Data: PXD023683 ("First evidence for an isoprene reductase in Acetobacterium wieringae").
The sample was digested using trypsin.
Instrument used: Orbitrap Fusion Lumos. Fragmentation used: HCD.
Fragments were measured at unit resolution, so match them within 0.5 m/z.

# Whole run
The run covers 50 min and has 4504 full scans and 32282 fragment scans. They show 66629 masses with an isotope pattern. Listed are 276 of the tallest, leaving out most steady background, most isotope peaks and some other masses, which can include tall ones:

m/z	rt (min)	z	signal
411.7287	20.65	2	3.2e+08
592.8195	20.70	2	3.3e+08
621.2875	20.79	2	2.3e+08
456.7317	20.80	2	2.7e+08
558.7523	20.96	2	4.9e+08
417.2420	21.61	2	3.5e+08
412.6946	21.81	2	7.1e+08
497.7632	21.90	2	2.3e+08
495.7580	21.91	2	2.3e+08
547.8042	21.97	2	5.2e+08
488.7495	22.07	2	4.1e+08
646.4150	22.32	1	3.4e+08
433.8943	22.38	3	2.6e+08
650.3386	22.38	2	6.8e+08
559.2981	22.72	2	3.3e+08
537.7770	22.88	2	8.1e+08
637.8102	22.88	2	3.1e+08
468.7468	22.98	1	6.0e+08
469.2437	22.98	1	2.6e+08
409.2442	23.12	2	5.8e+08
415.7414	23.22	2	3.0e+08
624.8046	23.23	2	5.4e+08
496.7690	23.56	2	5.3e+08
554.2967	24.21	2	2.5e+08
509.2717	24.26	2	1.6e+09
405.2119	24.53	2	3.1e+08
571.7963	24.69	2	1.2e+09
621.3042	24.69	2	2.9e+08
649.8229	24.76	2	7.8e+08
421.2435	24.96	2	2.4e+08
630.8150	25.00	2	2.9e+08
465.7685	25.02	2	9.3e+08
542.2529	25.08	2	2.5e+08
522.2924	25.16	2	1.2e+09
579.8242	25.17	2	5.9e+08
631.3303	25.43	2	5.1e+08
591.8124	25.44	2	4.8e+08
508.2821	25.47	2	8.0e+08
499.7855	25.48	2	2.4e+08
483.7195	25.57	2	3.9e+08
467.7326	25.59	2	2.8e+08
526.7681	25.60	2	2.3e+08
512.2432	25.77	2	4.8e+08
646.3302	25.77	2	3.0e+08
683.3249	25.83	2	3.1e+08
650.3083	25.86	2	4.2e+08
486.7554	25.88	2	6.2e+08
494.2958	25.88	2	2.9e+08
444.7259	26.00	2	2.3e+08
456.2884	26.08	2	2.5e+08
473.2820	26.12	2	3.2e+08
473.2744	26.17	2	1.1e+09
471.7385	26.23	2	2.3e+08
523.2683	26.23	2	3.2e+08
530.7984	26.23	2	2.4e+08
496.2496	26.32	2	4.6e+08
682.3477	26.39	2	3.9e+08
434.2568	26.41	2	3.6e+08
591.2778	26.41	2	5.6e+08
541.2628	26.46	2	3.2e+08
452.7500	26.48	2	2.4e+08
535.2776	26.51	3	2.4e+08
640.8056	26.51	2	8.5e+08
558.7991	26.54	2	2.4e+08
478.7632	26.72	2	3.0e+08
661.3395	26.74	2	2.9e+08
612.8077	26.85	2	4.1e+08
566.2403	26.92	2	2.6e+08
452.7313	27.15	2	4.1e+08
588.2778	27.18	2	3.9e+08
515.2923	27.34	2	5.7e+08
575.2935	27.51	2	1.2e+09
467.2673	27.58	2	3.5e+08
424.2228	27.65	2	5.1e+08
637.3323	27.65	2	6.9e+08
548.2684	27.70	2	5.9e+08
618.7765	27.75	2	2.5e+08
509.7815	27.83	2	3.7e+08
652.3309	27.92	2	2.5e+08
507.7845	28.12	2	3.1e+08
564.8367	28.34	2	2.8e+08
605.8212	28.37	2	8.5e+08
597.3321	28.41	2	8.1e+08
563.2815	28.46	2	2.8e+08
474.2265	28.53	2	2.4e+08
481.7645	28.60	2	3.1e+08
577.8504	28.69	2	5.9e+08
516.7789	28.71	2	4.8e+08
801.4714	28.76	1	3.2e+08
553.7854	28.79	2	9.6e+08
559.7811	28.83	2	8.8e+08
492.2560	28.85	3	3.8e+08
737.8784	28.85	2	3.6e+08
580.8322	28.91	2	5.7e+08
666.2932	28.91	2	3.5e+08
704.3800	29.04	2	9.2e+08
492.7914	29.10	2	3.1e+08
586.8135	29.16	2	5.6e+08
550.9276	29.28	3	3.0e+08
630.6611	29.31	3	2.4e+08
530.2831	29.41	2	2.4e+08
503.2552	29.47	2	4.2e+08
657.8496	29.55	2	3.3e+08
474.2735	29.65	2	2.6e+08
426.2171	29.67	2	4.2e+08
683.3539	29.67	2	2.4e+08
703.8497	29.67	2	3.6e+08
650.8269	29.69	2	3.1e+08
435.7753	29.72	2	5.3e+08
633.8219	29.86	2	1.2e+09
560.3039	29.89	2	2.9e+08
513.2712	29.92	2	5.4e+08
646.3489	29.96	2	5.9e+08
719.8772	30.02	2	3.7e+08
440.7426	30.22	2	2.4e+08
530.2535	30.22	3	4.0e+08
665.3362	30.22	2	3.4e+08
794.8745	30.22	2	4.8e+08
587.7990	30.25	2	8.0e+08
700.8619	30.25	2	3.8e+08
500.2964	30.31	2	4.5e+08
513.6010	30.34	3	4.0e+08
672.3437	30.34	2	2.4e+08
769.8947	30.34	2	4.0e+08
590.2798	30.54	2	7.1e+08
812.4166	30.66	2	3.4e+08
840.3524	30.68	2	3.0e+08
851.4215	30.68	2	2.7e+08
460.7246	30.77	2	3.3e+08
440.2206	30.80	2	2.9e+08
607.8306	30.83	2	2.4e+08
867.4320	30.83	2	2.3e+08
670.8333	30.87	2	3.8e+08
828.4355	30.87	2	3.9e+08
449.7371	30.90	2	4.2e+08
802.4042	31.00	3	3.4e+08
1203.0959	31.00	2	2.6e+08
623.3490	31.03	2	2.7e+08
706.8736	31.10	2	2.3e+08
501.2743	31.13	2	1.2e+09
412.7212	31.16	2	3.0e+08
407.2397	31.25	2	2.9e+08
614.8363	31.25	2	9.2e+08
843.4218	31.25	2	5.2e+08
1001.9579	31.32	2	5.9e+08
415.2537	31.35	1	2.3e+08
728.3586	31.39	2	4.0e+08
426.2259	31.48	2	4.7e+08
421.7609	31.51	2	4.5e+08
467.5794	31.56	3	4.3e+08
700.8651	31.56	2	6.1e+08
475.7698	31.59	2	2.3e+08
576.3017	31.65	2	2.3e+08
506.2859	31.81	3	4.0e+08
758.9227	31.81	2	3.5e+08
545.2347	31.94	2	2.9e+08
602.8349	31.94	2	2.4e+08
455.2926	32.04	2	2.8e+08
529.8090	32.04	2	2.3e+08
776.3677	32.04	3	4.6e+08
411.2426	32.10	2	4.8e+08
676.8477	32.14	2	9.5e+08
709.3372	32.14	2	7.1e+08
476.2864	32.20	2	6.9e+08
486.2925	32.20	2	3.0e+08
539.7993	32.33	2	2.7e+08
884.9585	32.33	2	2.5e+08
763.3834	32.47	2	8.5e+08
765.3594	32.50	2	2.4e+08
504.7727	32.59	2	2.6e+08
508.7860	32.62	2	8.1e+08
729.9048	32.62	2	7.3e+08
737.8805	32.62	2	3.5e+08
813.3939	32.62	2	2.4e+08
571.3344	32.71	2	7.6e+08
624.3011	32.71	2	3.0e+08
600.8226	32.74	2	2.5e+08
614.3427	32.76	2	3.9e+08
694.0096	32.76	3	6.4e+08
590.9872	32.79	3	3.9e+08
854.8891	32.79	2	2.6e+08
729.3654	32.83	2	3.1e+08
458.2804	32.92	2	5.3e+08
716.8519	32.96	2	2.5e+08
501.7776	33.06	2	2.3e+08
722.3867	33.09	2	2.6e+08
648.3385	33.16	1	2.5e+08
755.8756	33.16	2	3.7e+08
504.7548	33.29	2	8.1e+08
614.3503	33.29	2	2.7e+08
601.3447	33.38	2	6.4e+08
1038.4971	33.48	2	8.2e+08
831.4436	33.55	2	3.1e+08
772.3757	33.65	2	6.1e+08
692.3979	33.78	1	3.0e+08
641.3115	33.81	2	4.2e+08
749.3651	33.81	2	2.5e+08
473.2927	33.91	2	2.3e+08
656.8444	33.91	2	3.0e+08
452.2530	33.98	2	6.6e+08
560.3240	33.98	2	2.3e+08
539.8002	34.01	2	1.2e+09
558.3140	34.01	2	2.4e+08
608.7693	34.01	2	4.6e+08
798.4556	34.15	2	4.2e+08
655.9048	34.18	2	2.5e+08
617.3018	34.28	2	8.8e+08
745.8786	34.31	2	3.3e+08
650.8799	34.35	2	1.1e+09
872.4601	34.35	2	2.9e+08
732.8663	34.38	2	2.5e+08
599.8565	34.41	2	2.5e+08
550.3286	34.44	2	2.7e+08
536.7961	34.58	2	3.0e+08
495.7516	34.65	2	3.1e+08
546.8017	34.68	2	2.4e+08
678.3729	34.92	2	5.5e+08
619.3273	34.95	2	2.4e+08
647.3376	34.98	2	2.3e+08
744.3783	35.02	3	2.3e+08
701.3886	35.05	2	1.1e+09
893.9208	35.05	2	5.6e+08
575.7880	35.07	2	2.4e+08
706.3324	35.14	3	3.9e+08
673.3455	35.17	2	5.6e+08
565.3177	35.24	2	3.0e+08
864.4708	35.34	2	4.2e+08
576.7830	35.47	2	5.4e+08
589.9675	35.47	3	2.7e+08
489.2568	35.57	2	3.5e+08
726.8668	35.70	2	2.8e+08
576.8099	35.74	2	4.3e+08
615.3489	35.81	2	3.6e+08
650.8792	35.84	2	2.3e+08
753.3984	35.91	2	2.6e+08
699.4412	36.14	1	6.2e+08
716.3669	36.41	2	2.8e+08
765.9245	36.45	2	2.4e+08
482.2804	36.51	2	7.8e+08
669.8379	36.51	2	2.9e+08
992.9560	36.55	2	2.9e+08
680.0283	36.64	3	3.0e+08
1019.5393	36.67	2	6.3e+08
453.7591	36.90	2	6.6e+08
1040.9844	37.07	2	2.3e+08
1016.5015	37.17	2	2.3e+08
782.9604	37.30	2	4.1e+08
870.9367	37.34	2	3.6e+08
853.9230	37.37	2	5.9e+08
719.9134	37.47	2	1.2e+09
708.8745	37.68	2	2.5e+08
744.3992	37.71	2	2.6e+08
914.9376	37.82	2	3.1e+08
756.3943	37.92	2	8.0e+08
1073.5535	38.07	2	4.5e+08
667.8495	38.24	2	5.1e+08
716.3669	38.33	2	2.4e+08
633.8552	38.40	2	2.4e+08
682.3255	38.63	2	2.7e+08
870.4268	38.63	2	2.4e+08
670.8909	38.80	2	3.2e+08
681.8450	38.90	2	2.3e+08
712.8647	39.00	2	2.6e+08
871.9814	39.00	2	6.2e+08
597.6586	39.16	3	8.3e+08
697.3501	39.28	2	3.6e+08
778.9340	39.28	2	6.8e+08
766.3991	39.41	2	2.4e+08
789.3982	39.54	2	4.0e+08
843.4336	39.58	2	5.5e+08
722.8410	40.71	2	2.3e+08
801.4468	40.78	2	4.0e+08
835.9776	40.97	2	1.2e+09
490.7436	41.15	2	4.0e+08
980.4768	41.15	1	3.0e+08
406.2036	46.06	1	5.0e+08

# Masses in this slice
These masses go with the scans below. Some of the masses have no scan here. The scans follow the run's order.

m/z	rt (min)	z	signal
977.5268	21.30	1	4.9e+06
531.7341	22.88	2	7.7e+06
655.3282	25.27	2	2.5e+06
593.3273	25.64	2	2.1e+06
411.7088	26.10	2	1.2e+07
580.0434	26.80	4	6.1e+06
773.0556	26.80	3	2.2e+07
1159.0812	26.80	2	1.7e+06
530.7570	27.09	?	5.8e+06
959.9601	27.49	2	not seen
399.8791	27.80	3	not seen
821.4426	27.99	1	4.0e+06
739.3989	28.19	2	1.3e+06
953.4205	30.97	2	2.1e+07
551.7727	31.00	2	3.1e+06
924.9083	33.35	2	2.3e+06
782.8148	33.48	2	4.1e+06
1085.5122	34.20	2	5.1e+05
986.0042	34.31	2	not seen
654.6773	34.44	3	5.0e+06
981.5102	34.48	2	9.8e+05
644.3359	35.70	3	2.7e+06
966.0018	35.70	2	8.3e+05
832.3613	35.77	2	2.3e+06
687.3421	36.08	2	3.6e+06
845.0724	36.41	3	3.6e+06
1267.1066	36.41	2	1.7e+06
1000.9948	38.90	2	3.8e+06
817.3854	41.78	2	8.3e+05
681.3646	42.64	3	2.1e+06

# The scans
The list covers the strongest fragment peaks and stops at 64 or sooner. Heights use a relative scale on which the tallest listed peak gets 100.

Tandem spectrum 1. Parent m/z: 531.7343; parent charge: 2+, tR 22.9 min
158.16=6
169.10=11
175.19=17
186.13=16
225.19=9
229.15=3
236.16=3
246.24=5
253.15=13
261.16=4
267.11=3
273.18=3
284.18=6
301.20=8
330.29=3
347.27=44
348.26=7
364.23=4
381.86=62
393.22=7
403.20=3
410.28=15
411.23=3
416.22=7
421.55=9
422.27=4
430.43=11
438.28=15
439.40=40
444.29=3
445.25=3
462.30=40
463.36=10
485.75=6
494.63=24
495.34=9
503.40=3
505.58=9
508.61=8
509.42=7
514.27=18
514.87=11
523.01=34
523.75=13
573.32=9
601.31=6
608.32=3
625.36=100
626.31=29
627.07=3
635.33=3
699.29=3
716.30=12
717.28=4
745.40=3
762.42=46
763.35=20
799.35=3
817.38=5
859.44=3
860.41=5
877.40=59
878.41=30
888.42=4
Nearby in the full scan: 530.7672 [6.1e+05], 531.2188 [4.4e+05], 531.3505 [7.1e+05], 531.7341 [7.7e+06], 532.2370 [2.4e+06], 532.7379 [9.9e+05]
Assigned peaks: 175.19 is y1 | 246.24 is y2 | 347.27 is y3 | 462.30 is y4 | 625.36 is y5 | 762.42 is y6 | 381.86 is y6^2 | 877.40 is y7 | 439.40 is y7^2 | 503.40 is y8^2 | 186.13 is b2 | 301.20 is b3 | 438.28 is b4 | 601.31 is b5 | 716.30 is b6 | 817.38 is b7 | 888.42 is b8 | 229.15 is y2-17 | 330.29 is y3-17 | 444.29 is y4-18 | 445.25 is y4-17 | 608.32 is y5-17 | 745.40 is y6-17 | 859.44 is y7-18 | 430.43 is y7-18^2 | 169.10 is b2-17 | 284.18 is b3-17 | 699.29 is b6-17 | 799.35 is b7-18 | 273.18 is a3 | 410.28 is a4 | 573.32 is a5 | 523.01 is p-18^2 | 463.36 is y4+i | 626.31 is y5+i | 717.28 is b6+i | 763.35 is y6+i | 878.41 is y7+i
Top hit: GQDHYDTAR
Conf.: near certain, 99%
Also possible: none found

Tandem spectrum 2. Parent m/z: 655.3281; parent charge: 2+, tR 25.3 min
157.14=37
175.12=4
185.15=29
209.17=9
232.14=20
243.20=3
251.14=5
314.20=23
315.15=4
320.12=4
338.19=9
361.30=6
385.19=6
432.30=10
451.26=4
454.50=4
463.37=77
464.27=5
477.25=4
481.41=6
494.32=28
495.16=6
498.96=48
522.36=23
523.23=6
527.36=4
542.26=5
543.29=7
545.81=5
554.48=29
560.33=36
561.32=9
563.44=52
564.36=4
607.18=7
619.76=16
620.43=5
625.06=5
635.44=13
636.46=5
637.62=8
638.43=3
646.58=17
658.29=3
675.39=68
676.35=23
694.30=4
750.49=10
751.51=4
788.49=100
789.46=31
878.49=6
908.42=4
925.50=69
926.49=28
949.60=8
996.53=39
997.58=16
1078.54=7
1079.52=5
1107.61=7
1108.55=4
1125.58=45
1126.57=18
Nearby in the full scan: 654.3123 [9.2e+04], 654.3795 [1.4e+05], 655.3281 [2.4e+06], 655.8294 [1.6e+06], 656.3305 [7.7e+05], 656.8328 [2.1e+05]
Assigned peaks: 175.12 is y1 | 232.14 is y2 | 361.30 is y3 | 432.30 is y4 | 560.33 is y5 | 675.39 is y6 | 338.19 is y6^2 | 788.49 is y7 | 925.50 is y8 | 463.37 is y8^2 | 996.53 is y9 | 498.96 is y9^2 | 1125.58 is y10 | 563.44 is y10^2 | 619.76 is y11^2 | 185.15 is b2 | 314.20 is b3 | 385.19 is b4 | 522.36 is b5 | 635.44 is b6 | 750.49 is b7 | 878.49 is b8 | 949.60 is b9 | 1078.54 is b10 | 542.26 is y5-18 | 543.29 is y5-17 | 658.29 is y6-17 | 908.42 is y8-17 | 554.48 is y10-18^2 | 157.14 is a2 | 494.32 is a5 | 646.58 is p-18^2 | 523.23 is b5+i | 561.32 is y5+i | 636.46 is b6+i | 676.35 is y6+i | 751.51 is b7+i | 789.46 is y7+i | 926.49 is y8+i | 997.58 is y9+i | 1079.52 is b10+i | 1126.57 is y10+i
Top hit: AIEAHLDQAEGR
Conf.: near certain, 99%
Also possible: none found

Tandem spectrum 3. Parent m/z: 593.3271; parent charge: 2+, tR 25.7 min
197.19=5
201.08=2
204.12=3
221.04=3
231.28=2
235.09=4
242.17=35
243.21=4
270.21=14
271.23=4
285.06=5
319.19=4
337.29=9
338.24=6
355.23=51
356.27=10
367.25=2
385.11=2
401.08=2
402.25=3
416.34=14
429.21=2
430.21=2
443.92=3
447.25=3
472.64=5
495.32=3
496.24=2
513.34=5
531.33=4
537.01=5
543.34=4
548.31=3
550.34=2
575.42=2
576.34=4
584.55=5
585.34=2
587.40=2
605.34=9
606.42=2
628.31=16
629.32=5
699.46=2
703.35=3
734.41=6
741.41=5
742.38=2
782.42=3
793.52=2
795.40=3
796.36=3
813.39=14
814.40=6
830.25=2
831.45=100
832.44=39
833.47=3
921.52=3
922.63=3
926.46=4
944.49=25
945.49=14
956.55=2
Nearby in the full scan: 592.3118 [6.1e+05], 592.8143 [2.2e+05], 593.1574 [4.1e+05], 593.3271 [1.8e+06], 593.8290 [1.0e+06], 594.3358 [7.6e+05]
Assigned peaks: 204.12 is y2 | 319.19 is y3 | 447.25 is y4 | 548.31 is y5 | 605.34 is y6 | 734.41 is y7 | 831.45 is y8 | 416.34 is y8^2 | 944.49 is y9 | 242.17 is b2 | 355.23 is b3 | 429.21 is y4-18 | 531.33 is y5-17 | 587.40 is y6-18 | 813.39 is y8-18 | 926.46 is y9-18 | 337.29 is b3-18 | 356.27 is b3+i | 606.42 is y6+i | 832.44 is y8+i | 945.49 is y9+i
Top hit: LKIPEGTQN(+0.98)GK
Conf.: very likely, 95%
Also possible: none found

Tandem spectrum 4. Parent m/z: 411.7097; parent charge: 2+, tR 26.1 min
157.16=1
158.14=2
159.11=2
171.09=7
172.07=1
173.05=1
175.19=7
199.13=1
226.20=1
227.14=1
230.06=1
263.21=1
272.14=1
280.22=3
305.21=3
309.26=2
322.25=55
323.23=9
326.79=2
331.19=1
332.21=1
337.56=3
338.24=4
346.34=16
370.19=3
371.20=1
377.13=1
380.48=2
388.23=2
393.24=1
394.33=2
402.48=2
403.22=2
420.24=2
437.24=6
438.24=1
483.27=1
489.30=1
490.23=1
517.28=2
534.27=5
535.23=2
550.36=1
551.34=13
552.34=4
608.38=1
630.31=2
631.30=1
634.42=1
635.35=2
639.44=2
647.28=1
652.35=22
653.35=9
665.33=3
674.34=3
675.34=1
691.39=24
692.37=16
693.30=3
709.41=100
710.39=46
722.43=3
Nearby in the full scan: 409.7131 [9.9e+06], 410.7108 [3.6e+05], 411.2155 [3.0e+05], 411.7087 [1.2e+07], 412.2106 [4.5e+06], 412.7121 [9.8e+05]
Assigned peaks: 175.19 is y1 | 322.25 is y2 | 437.24 is y3 | 551.34 is y4 | 652.35 is y5 | 709.41 is y6 | 171.09 is b2 | 305.21 is y2-17 | 534.27 is y4-17 | 691.39 is y6-18 | 346.34 is y6-18^2 | 630.31 is b6-18 | 438.24 is y3+i | 552.34 is y4+i | 653.35 is y5+i | 710.39 is y6+i
Top hit: IGTNDFR
Conf.: near certain, 99%
Also possible: none found

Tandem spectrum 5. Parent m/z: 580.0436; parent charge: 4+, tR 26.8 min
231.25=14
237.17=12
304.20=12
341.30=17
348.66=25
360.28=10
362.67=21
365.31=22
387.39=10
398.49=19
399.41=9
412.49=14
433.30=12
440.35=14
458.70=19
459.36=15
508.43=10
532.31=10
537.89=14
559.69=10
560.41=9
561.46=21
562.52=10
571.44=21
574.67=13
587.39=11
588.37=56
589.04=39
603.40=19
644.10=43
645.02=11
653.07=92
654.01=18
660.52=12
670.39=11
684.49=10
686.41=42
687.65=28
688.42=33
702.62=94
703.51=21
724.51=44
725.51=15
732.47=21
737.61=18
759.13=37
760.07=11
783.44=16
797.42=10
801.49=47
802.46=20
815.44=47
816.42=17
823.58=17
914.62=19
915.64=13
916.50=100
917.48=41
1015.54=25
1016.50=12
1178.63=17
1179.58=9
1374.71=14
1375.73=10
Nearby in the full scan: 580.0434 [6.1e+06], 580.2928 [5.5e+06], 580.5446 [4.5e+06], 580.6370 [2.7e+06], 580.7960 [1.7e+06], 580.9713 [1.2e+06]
Assigned peaks: 304.20 is y2 | 433.30 is y3 | 532.31 is y4 | 603.40 is y5 | 732.47 is y6 | 588.37 is y11^2 | 653.07 is y12^2 | 702.62 is y13^2 | 759.13 is y14^2 | 815.44 is y15^2 | 587.39 is b5 | 688.42 is b6 | 801.49 is b7 | 914.62 is b8 | 644.10 is b12^2 | 670.39 is b6-18 | 783.44 is b7-18 | 802.46 is b7+i | 915.64 is b8+i
Top hit: VDKEDTIIVEGSGNKEAVEER
Conf.: near certain, 99%
Also possible: none found

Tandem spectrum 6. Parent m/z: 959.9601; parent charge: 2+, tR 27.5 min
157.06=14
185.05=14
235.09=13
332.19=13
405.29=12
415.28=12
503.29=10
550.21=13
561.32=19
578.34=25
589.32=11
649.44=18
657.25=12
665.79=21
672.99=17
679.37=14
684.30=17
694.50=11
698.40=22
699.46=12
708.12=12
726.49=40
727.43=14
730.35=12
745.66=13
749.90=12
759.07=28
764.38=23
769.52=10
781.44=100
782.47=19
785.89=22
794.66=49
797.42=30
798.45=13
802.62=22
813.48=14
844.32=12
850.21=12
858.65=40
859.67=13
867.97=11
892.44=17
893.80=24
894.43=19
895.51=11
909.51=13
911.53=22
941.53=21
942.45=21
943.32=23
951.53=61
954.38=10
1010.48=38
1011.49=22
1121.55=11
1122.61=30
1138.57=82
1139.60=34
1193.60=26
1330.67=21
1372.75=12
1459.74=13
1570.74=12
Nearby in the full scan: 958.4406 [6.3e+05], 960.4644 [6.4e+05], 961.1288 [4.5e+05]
Assigned peaks: 684.30 is y7 | 781.44 is y8 | 909.51 is y9 | 1122.61 is y11 | 1193.60 is y12 | 1330.67 is y13 | 665.79 is y13^2 | 867.97 is y17^2 | 185.05 is b2 | 589.32 is b6 | 726.49 is b7 | 797.42 is b8 | 911.53 is b9 | 1010.48 is b10 | 1138.57 is b11 | 1372.75 is b13 | 759.07 is b15^2 | 858.65 is b17^2 | 764.38 is y8-17 | 892.44 is y9-17 | 894.43 is b9-17 | 1121.55 is b11-17 | 561.32 is a6 | 698.40 is a7 | 769.52 is a8 | 332.19 is y3 or b3 | 730.35 is y14^2 or b14^2 | 794.66 is y16^2 or b16^2 | 1459.74 is y14 or b14 | 1570.74 is b16-17 or y16-17 | 727.43 is b7+i | 782.47 is y8+i | 798.45 is b8+i | 895.51 is b9-17+i | 1011.49 is b10+i | 1139.60 is b11+i
Top hit: ALFGAEHANVQPHSGAQAN
Conf.: near certain, 99%
Also possible: none found

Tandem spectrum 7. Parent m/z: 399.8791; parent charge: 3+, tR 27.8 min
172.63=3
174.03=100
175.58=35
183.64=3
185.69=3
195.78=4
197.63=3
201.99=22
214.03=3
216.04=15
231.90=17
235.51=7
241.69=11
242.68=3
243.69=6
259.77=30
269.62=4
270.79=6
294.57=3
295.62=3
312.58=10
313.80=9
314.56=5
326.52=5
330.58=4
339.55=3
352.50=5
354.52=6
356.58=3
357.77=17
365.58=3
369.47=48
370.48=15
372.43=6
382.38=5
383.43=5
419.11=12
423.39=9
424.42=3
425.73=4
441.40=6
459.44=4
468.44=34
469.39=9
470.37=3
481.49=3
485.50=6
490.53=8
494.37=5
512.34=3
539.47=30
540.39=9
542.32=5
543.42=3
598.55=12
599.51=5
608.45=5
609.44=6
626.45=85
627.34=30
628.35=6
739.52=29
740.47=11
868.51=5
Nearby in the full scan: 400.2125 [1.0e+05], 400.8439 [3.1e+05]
Assigned peaks: 369.47 is y3 | 468.44 is y4 | 539.47 is y5 | 626.45 is y6 | 739.52 is y7 | 459.44 is b4 | 469.39 is y4+i | 540.39 is y5+i | 627.34 is y6+i | 740.47 is y7+i
Top hit: SLEEISAVGHR
Conf.: near certain, 99%
Also possible: none found

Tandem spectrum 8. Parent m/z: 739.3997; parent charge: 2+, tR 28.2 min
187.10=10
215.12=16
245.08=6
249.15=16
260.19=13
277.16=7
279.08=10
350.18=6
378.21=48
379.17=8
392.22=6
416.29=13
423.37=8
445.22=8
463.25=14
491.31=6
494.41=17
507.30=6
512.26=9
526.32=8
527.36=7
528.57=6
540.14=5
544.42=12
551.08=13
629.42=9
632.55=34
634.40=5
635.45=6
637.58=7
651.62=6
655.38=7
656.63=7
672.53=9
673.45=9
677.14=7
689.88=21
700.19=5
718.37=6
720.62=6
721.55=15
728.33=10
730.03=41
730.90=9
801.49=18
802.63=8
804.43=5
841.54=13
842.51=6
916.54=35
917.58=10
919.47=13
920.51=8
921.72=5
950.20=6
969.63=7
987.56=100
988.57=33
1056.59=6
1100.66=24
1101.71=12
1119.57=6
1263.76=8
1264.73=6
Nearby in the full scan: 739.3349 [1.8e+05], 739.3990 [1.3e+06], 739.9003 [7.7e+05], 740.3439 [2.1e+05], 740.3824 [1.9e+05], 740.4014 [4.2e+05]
Assigned peaks: 260.19 is y2 | 416.29 is y4 | 544.42 is y5 | 672.53 is y6 | 801.49 is y7 | 916.54 is y8 | 987.56 is y9 | 494.41 is y9^2 | 1100.66 is y10 | 551.08 is y10^2 | 1263.76 is y11 | 632.55 is y11^2 | 689.88 is y12^2 | 215.12 is b2 | 378.21 is b3 | 491.31 is b4 | 1119.57 is b10 | 526.32 is y5-18 | 655.38 is y6-17 | 392.22 is y7-18^2 | 969.63 is y9-18 | 187.10 is a2 | 350.18 is a3 | 463.25 is a4 | 730.03 is p-18^2 | 379.17 is b3+i | 802.63 is y7+i | 917.58 is y8+i | 988.57 is y9+i | 1101.71 is y10+i | 1264.73 is y11+i
Top hit: VDYIADEKQGVIK
Conf.: near certain, 99%
Also possible: none found

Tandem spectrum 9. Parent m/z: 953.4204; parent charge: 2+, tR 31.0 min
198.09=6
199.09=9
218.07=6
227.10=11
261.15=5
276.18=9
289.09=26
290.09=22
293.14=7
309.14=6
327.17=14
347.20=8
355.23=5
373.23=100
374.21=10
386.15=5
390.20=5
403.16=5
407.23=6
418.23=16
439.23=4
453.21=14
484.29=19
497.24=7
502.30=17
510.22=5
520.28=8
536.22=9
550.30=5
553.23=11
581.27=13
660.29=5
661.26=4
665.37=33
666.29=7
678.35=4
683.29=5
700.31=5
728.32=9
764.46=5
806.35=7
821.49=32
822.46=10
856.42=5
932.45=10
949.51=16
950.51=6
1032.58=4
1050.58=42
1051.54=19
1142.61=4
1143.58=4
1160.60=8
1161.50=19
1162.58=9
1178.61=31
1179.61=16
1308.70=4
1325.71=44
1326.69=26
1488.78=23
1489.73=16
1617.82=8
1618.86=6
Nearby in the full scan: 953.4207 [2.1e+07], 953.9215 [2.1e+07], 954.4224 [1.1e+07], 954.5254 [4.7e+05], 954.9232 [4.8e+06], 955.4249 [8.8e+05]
Assigned peaks: 276.18 is y2 | 373.23 is y3 | 502.30 is y4 | 665.37 is y5 | 764.46 is y6 | 821.49 is y7 | 949.51 is y8 | 1050.58 is y9 | 1178.61 is y10 | 1325.71 is y11 | 1488.78 is y12 | 1617.82 is y13 | 289.09 is b3 | 418.23 is b4 | 581.27 is b5 | 728.32 is b6 | 856.42 is b7 | 1142.61 is b10 | 355.23 is y3-18 | 484.29 is y4-18 | 932.45 is y8-17 | 1032.58 is y9-18 | 1160.60 is y10-18 | 1161.50 is y10-17 | 1308.70 is y11-17 | 261.15 is a3 | 390.20 is a4 | 553.23 is a5 | 700.31 is a6 | 374.21 is y3+i | 666.29 is y5+i | 822.46 is y7+i | 950.51 is y8+i | 1051.54 is y9+i | 1162.58 is y10-17+i | 1179.61 is y10+i | 1326.69 is y11+i | 1489.73 is y12+i | 1618.86 is y13+i
Top hit: AGC(+57.02)EYFQTQGVYEPEK
Conf.: near certain, 99%
Also possible: none found

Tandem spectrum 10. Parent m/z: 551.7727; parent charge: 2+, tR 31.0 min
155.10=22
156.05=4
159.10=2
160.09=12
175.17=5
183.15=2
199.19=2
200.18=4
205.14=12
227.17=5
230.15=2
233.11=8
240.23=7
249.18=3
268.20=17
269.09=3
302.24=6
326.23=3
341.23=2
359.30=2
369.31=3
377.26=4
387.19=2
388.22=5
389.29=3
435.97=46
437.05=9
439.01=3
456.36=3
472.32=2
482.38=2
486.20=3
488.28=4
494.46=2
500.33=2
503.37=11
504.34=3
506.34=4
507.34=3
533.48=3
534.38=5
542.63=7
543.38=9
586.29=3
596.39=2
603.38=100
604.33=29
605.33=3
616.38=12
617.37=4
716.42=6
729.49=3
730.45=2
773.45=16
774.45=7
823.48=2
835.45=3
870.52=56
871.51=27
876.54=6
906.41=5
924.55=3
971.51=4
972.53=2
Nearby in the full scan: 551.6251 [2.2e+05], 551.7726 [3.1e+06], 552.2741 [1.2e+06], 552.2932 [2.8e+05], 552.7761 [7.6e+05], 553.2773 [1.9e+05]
Assigned peaks: 175.17 is y1 | 377.26 is y3 | 506.34 is y4 | 603.38 is y5 | 716.42 is y6 | 773.45 is y7 | 870.52 is y8 | 435.97 is y8^2 | 971.51 is y9 | 233.11 is b2 | 387.19 is b4 | 500.33 is b5 | 488.28 is y4-18 | 586.29 is y5-17 | 482.38 is b5-18 | 205.14 is a2 | 472.32 is a5 | 604.33 is y5+i | 774.45 is y7+i | 871.51 is y8+i | 972.53 is y9+i
Top hit: MTPGIPEAMR
Conf.: near certain, 99%
Also possible: none found

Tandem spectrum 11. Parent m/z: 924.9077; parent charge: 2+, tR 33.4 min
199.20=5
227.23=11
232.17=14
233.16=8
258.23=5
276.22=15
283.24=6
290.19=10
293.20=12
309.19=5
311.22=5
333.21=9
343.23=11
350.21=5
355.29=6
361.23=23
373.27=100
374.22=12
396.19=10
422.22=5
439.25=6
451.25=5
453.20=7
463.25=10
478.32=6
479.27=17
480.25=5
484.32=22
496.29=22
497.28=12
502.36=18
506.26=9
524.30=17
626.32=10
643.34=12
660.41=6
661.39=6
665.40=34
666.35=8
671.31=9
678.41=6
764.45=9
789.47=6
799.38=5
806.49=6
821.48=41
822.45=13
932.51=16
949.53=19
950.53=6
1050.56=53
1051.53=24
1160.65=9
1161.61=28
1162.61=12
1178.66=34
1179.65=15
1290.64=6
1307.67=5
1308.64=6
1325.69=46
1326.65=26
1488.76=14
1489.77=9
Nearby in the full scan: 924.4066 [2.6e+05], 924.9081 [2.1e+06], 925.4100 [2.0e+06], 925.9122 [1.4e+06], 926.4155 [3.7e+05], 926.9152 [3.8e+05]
Against scan 9, this peptide measures about 57.03 Da lighter. The peaks in common include scan 9's y5, y6, y7, y8, y9, y10, y11 and y12. Moved by the same mass: scan 9's b3 to 232.17, b4 to 361.23, b5 to 524.30, b6 to 671.31, b7 to 799.38.
Assigned peaks: 276.22 is y2 | 373.27 is y3 | 502.36 is y4 | 665.40 is y5 | 764.45 is y6 | 821.48 is y7 | 949.53 is y8 | 1050.56 is y9 | 1178.66 is y10 | 1325.69 is y11 | 1488.76 is y12 | 232.17 is b3 | 361.23 is b4 | 524.30 is b5 | 671.31 is b6 | 799.38 is b7 | 258.23 is y2-18 | 355.29 is y3-18 | 484.32 is y4-18 | 932.51 is y8-17 | 1160.65 is y10-18 | 1161.61 is y10-17 | 1307.67 is y11-18 | 1308.64 is y11-17 | 343.23 is b4-18 | 506.26 is b5-18 | 333.21 is a4 | 496.29 is a5 | 643.34 is a6 | 374.22 is y3+i | 666.35 is y5+i | 822.45 is y7+i | 950.53 is y8+i | 1051.53 is y9+i | 1162.61 is y10-17+i | 1179.65 is y10+i | 1326.65 is y11+i | 1489.77 is y12+i
Top hit: AGCEYFQTQGVYEPEK
Conf.: near certain, 99%
Also possible: none found

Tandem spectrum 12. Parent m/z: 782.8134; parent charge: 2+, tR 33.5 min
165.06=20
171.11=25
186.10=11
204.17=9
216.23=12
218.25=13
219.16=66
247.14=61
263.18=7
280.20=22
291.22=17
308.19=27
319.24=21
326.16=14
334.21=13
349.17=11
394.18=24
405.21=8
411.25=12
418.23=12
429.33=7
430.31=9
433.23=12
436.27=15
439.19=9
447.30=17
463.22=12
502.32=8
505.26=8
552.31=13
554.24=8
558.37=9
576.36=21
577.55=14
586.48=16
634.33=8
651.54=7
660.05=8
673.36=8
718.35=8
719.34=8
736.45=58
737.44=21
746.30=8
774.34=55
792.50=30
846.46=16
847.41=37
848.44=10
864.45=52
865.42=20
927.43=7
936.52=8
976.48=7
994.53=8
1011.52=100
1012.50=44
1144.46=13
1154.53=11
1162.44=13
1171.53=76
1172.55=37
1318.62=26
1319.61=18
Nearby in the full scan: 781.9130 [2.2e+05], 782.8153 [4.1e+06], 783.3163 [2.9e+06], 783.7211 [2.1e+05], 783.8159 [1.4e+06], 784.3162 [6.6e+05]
Assigned peaks: 218.25 is y2 | 319.24 is y3 | 447.30 is y4 | 576.36 is y5 | 736.45 is y6 | 864.45 is y7 | 1011.52 is y8 | 1171.53 is y9 | 586.48 is y9^2 | 1318.62 is y10 | 660.05 is y10^2 | 247.14 is b2 | 394.18 is b3 | 554.24 is b4 | 429.33 is y4-18 | 430.31 is y4-17 | 558.37 is y5-18 | 718.35 is y6-18 | 846.46 is y7-18 | 847.41 is y7-17 | 994.53 is y8-17 | 1154.53 is y9-17 | 219.16 is a2 | 673.36 is a5 | 737.44 is y6+i | 848.44 is y7-17+i | 865.42 is y7+i | 1012.50 is y8+i | 1172.55 is y9+i | 1319.61 is y10+i
Top hit: DMFC(+57.02)FQC(+57.02)EQTAK
Conf.: near certain, 99%
Also possible: none found

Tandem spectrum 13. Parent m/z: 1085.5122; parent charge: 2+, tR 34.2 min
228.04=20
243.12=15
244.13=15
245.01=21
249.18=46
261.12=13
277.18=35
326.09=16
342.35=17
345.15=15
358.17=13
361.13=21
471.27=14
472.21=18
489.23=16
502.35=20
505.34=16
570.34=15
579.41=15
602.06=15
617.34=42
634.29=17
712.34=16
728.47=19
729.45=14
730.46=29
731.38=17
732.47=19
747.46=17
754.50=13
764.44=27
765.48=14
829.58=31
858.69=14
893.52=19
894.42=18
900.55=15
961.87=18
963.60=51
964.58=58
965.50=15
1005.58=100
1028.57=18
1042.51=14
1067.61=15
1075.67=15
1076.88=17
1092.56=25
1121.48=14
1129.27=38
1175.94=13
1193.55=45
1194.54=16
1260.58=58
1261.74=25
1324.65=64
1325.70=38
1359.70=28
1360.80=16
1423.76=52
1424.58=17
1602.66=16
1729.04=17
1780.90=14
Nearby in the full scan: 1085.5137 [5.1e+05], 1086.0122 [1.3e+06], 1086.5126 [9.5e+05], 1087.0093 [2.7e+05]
Assigned peaks: 261.12 is y2 | 502.35 is y4 | 617.34 is y5 | 764.44 is y6 | 893.52 is y7 | 964.58 is y8 | 1092.56 is y9 | 1193.55 is y10 | 1324.65 is y11 | 1423.76 is y12 | 712.34 is y12^2 | 1780.90 is y15 | 277.18 is b2 | 505.34 is b4 | 747.46 is b6 | 243.12 is y2-18 | 244.13 is y2-17 | 730.46 is b6-17 | 829.58 is b7-17 | 249.18 is a2 | 1076.88 is p-18^2 | 731.38 is b6-17+i | 765.48 is y6+i | 965.50 is y8+i | 1194.54 is y10+i | 1325.70 is y11+i | 1424.58 is y12+i
Top hit: YILDNQVMTQAEM(+15.99)DQLNK
Conf.: near certain, 99%
Also possible: none found

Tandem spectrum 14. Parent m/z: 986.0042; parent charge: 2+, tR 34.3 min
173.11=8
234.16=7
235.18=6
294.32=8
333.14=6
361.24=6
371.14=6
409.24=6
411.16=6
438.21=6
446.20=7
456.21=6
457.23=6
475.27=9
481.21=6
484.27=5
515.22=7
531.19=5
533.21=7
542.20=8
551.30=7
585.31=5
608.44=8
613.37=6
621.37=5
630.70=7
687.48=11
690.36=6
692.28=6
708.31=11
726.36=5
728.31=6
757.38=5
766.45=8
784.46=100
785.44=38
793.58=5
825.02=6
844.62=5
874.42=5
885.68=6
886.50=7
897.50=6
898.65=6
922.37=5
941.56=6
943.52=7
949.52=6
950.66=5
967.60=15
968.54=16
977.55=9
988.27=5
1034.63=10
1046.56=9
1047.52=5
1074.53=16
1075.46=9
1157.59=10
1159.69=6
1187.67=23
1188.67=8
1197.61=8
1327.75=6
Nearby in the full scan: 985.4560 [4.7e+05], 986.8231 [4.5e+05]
Assigned peaks: 234.16 is y2 | 475.27 is y4 | 687.48 is y6 | 784.46 is y7 | 897.50 is y8 | 1034.63 is y9 | 1197.61 is y10 | 533.21 is b5 | 1074.53 is b9 | 1187.67 is b10 | 766.45 is y7-18 | 515.22 is b5-18 | 757.38 is b7-17 | 173.11 is a2 | 1046.56 is a9 | 1159.69 is a10 | 785.44 is y7+i | 1075.46 is b9+i | 1188.67 is b10+i
Top hit: SISNMLQYHIPPDQISK
Conf.: near certain, 99%
Also possible: none found

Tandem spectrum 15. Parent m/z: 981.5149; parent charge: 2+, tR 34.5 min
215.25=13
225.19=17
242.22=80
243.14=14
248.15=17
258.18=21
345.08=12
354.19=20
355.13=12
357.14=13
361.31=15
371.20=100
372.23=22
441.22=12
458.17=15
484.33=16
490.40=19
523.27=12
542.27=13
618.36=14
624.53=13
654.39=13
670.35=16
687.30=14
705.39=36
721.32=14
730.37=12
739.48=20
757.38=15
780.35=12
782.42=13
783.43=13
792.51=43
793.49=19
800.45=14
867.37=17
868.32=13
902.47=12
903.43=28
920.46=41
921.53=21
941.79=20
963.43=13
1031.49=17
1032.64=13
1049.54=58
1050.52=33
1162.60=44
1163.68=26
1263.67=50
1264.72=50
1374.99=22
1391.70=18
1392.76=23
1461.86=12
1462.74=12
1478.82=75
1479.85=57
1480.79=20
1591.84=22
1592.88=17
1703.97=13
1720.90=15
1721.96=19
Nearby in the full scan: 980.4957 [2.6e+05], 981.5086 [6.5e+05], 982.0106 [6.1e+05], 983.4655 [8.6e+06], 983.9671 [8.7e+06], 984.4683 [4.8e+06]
Assigned peaks: 248.15 is y2 | 361.31 is y3 | 490.40 is y4 | 618.36 is y5 | 705.39 is y6 | 792.51 is y7 | 920.46 is y8 | 1049.54 is y9 | 1162.60 is y10 | 1263.67 is y11 | 1391.70 is y12 | 1478.82 is y13 | 1591.84 is y14 | 1720.90 is y15 | 242.22 is b2 | 371.20 is b3 | 484.33 is b4 | 800.45 is b7 | 902.47 is y8-18 | 903.43 is y8-17 | 1031.49 is y9-18 | 225.19 is b2-17 | 354.19 is b3-17 | 782.42 is b7-18 | 783.43 is b7-17 | 687.30 is y6-18 or y12-18^2 | 372.23 is b3+i | 793.49 is y7+i | 921.53 is y8+i | 1032.64 is y9-18+i | 1050.52 is y9+i | 1163.68 is y10+i | 1479.85 is y13+i | 1592.88 is y14+i | 1721.96 is y15+i
Top hit: LQELSQTLEQSSQELTK
Conf.: very likely, 90%
Also possible: none found

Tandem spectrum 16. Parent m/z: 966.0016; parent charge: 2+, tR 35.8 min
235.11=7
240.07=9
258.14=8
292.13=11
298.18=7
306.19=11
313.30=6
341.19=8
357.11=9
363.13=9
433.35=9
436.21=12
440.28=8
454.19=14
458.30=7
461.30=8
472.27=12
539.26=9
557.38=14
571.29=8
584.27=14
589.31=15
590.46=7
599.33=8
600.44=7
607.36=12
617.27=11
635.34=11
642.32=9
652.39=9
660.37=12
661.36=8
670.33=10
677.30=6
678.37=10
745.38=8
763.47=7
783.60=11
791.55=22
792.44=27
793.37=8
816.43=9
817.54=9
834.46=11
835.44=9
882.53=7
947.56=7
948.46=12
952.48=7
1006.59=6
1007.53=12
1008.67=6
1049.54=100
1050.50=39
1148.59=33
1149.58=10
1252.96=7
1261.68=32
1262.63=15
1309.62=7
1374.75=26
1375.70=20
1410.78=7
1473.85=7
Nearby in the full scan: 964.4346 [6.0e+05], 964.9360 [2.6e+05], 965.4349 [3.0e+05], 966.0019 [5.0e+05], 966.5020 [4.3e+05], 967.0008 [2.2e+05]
Assigned peaks: 306.19 is y2 | 584.27 is y4 | 952.48 is y8 | 1049.54 is y9 | 1148.59 is y10 | 1261.68 is y11 | 1374.75 is y12 | 1473.85 is y13 | 258.14 is b2 | 458.30 is b4 | 557.38 is b5 | 670.33 is b6 | 783.60 is b7 | 882.53 is b8 | 240.07 is b2-18 | 440.28 is b4-18 | 539.26 is b5-18 | 652.39 is b6-18 | 1050.50 is y9+i | 1149.58 is y10+i | 1262.63 is y11+i | 1375.70 is y12+i
Top hit: EKEAVIIVPPVGDYDMR
Conf.: near certain, 99%
Also possible: none found

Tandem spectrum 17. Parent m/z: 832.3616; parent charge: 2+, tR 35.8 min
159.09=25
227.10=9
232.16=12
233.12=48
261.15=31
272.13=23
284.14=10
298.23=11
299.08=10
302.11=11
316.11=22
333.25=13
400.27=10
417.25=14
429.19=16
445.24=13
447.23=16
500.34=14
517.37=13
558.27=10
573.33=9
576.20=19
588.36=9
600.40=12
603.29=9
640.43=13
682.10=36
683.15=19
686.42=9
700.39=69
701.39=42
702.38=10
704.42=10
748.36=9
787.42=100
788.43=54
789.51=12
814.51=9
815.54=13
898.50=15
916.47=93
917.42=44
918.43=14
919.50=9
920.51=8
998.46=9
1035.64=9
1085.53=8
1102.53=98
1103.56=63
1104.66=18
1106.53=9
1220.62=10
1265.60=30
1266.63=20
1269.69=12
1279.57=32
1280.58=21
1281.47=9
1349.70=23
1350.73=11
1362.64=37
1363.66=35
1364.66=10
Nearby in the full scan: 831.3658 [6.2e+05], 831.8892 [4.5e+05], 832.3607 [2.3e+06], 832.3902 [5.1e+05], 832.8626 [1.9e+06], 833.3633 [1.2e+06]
Assigned peaks: 232.16 is y2 | 417.25 is y4 | 603.29 is y5 | 700.39 is y6 | 787.42 is y7 | 916.47 is y8 | 1102.53 is y9 | 1265.60 is y10 | 1362.64 is y11 | 682.10 is y11^2 | 302.11 is b3 | 748.36 is b6 | 400.27 is y4-17 | 1085.53 is y9-17 | 284.14 is b3-18 | 159.09 is Imm-W | 788.43 is y7+i | 917.42 is y8+i | 1103.56 is y9+i | 1266.63 is y10+i | 1363.66 is y11+i
Top hit: DGEPYWESPWGQGR
Conf.: near certain, 99%
Also possible: none found

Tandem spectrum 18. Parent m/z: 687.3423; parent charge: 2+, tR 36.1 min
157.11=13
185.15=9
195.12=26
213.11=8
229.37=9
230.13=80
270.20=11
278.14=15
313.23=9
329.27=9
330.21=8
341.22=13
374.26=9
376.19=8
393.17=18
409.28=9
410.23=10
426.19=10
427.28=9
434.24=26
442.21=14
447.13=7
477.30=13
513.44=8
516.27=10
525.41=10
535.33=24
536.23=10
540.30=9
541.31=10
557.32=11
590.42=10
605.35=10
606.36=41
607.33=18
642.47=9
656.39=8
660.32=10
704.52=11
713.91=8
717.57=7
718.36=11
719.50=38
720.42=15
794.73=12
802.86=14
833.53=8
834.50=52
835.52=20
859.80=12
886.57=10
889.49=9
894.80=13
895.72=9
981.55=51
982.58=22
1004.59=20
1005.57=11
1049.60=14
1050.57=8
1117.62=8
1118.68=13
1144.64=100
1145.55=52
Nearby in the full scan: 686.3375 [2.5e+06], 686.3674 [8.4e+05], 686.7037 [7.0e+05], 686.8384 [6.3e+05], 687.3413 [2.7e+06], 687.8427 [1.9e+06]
Assigned peaks: 278.14 is y2 | 434.24 is y4 | 535.33 is y5 | 606.36 is y6 | 719.50 is y7 | 834.50 is y8 | 981.55 is y9 | 1144.64 is y10 | 230.13 is b2 | 393.17 is b3 | 540.30 is b4 | 213.11 is b2-17 | 376.19 is b3-17 | 536.23 is y5+i | 607.33 is y6+i | 720.42 is y7+i | 835.52 is y8+i | 982.58 is y9+i | 1145.55 is y10+i
Top hit: TQYFDLATGVMK
Conf.: near certain, 99%
Also possible: none found

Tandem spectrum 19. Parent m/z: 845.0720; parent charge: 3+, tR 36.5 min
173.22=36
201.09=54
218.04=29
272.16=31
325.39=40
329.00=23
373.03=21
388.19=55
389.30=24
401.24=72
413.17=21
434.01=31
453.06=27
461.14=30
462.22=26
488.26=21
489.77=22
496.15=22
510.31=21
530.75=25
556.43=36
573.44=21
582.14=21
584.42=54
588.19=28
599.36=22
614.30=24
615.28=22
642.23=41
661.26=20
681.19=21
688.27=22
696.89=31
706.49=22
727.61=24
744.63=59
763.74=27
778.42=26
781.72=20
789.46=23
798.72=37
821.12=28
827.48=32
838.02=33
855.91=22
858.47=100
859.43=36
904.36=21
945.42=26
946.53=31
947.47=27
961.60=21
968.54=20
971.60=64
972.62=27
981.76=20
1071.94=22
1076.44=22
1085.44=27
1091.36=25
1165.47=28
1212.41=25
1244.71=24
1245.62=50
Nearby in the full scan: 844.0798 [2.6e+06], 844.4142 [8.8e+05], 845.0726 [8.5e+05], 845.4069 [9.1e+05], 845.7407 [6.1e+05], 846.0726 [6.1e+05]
Assigned peaks: 388.19 is y4 | 584.42 is y6 | 744.63 is y7 | 858.47 is y8 | 971.60 is y9 | 1244.71 is y11 | 201.09 is b2 | 272.16 is b3 | 401.24 is b4 | 781.72 is b14^2 | 173.22 is a2 | 859.43 is y8+i | 972.62 is y9+i
Top hit: SLAEVGC(+57.02)INC(+57.02)GQC(+57.02)IINC(+57.02)PVGALK
Conf.: very likely, 90%
Also possible: none found

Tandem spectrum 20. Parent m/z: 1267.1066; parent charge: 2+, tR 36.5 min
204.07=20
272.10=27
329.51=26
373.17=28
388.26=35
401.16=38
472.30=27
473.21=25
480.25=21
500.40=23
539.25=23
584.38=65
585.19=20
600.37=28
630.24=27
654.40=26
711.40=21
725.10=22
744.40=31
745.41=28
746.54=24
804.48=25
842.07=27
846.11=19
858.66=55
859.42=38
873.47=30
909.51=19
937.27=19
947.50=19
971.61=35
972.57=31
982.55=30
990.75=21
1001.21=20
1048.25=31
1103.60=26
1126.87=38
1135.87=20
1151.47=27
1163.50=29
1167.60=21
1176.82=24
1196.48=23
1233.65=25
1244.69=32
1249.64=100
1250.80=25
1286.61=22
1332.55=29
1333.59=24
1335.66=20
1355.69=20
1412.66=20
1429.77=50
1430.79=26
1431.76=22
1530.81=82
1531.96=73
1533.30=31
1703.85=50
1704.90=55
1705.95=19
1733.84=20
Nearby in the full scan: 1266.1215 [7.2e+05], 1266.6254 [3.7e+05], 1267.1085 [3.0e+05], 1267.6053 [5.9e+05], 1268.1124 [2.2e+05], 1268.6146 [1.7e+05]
The same neutral mass as scan 19, at another charge and at about the same time. Shared peaks include that scan's b3, b4, y4, y6, y7, y8, y9 and y11.
Assigned peaks: 388.26 is y4 | 584.38 is y6 | 744.40 is y7 | 858.66 is y8 | 971.61 is y9 | 1244.69 is y11 | 1429.77 is y13 | 1703.85 is y15 | 272.10 is b3 | 401.16 is b4 | 500.40 is b5 | 1355.69 is y12-17 | 1412.66 is y13-17 | 539.25 is b6-18 | 373.17 is a4 | 472.30 is a5 | 585.19 is y6+i | 1430.79 is y13+i | 1704.90 is y15+i
Top hit: SLAEVGC(+57.02)INC(+57.02)GQC(+57.02)IINC(+57.02)PVGALK
Conf.: near certain, 99%
Also possible: none found

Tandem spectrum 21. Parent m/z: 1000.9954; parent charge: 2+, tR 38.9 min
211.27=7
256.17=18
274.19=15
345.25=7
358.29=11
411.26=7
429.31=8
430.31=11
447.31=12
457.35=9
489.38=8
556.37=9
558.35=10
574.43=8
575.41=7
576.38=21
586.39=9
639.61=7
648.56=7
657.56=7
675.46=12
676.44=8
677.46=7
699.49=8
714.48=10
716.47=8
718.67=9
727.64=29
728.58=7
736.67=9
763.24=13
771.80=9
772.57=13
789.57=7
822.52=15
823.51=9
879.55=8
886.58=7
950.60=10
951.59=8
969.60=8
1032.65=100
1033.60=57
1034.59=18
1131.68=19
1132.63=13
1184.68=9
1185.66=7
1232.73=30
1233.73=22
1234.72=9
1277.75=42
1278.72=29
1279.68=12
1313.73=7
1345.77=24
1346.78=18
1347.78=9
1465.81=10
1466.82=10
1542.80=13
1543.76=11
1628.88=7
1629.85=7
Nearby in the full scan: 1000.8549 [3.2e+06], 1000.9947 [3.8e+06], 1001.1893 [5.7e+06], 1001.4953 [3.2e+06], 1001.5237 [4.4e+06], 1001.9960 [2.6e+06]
Assigned peaks: 489.38 is y5 | 716.47 is y7 | 879.55 is y8 | 950.60 is y9 | 1277.75 is y12 | 639.61 is y12^2 | 1465.81 is y14 | 1628.88 is y15 | 274.19 is b3 | 699.49 is y7-17 | 1032.65 is y10-17 | 256.17 is b3-18 | 345.25 is a4 | 1033.60 is y10-17+i | 1278.72 is y12+i | 1466.82 is y14+i | 1629.85 is y15+i
Top hit: SSVVYGMPMVAYNIGAVDK
Conf.: very likely, 90%
Also possible: none found

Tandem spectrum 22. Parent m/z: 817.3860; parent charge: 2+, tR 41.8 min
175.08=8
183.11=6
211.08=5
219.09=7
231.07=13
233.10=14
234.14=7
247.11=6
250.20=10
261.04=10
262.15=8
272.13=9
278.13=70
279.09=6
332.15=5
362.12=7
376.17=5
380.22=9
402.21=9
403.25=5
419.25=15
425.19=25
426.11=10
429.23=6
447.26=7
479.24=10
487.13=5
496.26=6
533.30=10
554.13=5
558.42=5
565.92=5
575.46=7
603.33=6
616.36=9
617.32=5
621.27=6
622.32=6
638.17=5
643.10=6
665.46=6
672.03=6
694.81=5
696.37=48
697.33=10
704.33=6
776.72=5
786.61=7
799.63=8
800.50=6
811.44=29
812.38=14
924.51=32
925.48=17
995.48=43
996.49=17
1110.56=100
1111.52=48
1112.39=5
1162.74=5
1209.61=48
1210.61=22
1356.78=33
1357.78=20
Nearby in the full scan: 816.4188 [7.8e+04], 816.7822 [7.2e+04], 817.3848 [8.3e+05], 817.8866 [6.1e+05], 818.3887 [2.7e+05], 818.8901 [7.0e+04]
Assigned peaks: 175.08 is y1 | 419.25 is y3 | 533.30 is y4 | 696.37 is y5 | 811.44 is y6 | 924.51 is y7 | 995.48 is y8 | 1110.56 is y9 | 1209.61 is y10 | 1356.78 is y11 | 278.13 is b2 | 425.19 is b3 | 402.21 is y3-17 | 261.04 is b2-17 | 621.27 is b5-18 | 622.32 is b5-17 | 250.20 is a2 | 496.26 is a4 | 426.11 is b3+i | 697.33 is y5+i | 812.38 is y6+i | 925.48 is y7+i | 996.49 is y8+i | 1111.52 is y9+i | 1210.61 is y10+i | 1357.78 is y11+i
Top hit: YNFVDALDYNPFR
Conf.: near certain, 99%
Also possible: none found

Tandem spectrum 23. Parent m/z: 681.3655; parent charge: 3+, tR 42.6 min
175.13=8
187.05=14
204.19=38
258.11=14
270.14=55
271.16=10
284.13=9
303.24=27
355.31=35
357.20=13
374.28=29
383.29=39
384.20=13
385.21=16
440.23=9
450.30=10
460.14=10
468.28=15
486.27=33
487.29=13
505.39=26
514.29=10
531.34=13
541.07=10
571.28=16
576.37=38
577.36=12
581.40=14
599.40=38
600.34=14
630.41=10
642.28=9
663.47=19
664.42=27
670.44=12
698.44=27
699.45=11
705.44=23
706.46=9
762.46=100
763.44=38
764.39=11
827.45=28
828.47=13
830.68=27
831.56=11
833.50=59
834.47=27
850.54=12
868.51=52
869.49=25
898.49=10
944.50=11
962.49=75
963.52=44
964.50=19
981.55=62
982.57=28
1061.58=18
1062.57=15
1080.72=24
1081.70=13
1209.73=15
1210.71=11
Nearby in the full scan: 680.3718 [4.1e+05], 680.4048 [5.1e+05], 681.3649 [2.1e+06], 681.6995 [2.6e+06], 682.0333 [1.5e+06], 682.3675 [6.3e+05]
Assigned peaks: 204.19 is y2 | 303.24 is y3 | 374.28 is y4 | 505.39 is y5 | 576.37 is y6 | 705.44 is y7 | 762.46 is y8 | 833.50 is y9 | 962.49 is y10 | 1061.58 is y11 | 531.34 is y11^2 | 830.68 is y17^2 | 270.14 is b3 | 383.29 is b4 | 581.40 is b6 | 868.51 is b9 | 981.55 is b10 | 1080.72 is b11 | 541.07 is b11^2 | 1209.73 is b12 | 944.50 is y10-18 | 850.54 is b9-18 | 355.31 is a4 | 384.20 is b4+i | 577.36 is y6+i | 706.46 is y7+i | 763.44 is y8+i | 834.47 is y9+i | 869.49 is b9+i | 963.52 is y10+i | 982.57 is b10+i | 1062.57 is y11+i | 1081.70 is b11+i | 1210.71 is b12+i
Top hit: VGIIPTGTELVEAGEAMAVGK
Conf.: near certain, 99%
Also possible: none found

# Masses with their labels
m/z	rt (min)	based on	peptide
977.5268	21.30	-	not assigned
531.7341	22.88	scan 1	GQDHYDTAR
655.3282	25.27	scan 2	AIEAHLDQAEGR
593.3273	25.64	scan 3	LKIPEGTQN(+0.98)GK
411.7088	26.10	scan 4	IGTNDFR
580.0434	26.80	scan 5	VDKEDTIIVEGSGNKEAVEER
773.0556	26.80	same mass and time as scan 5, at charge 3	VDKEDTIIVEGSGNKEAVEER
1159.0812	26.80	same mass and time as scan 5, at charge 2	VDKEDTIIVEGSGNKEAVEER
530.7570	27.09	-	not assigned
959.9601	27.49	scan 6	ALFGAEHANVQPHSGAQAN
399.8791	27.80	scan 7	SLEEISAVGHR
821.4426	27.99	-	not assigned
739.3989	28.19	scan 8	VDYIADEKQGVIK
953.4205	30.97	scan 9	AGC(+57.02)EYFQTQGVYEPEK
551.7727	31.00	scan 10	MTPGIPEAMR
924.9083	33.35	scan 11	AGCEYFQTQGVYEPEK
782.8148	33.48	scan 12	DMFC(+57.02)FQC(+57.02)EQTAK
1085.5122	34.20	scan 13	YILDNQVMTQAEM(+15.99)DQLNK
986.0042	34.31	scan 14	SISNMLQYHIPPDQISK
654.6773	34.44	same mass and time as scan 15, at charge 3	LQELSQTLEQSSQELTK
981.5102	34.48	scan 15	LQELSQTLEQSSQELTK
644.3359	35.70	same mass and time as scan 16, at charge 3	EKEAVIIVPPVGDYDMR
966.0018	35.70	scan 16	EKEAVIIVPPVGDYDMR
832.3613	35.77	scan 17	DGEPYWESPWGQGR
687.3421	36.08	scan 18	TQYFDLATGVMK
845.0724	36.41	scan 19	SLAEVGC(+57.02)INC(+57.02)GQC(+57.02)IINC(+57.02)PVGALK
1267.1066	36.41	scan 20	SLAEVGC(+57.02)INC(+57.02)GQC(+57.02)IINC(+57.02)PVGALK
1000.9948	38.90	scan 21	SSVVYGMPMVAYNIGAVDK
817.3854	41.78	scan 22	YNFVDALDYNPFR
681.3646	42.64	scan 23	VGIIPTGTELVEAGEAMAVGK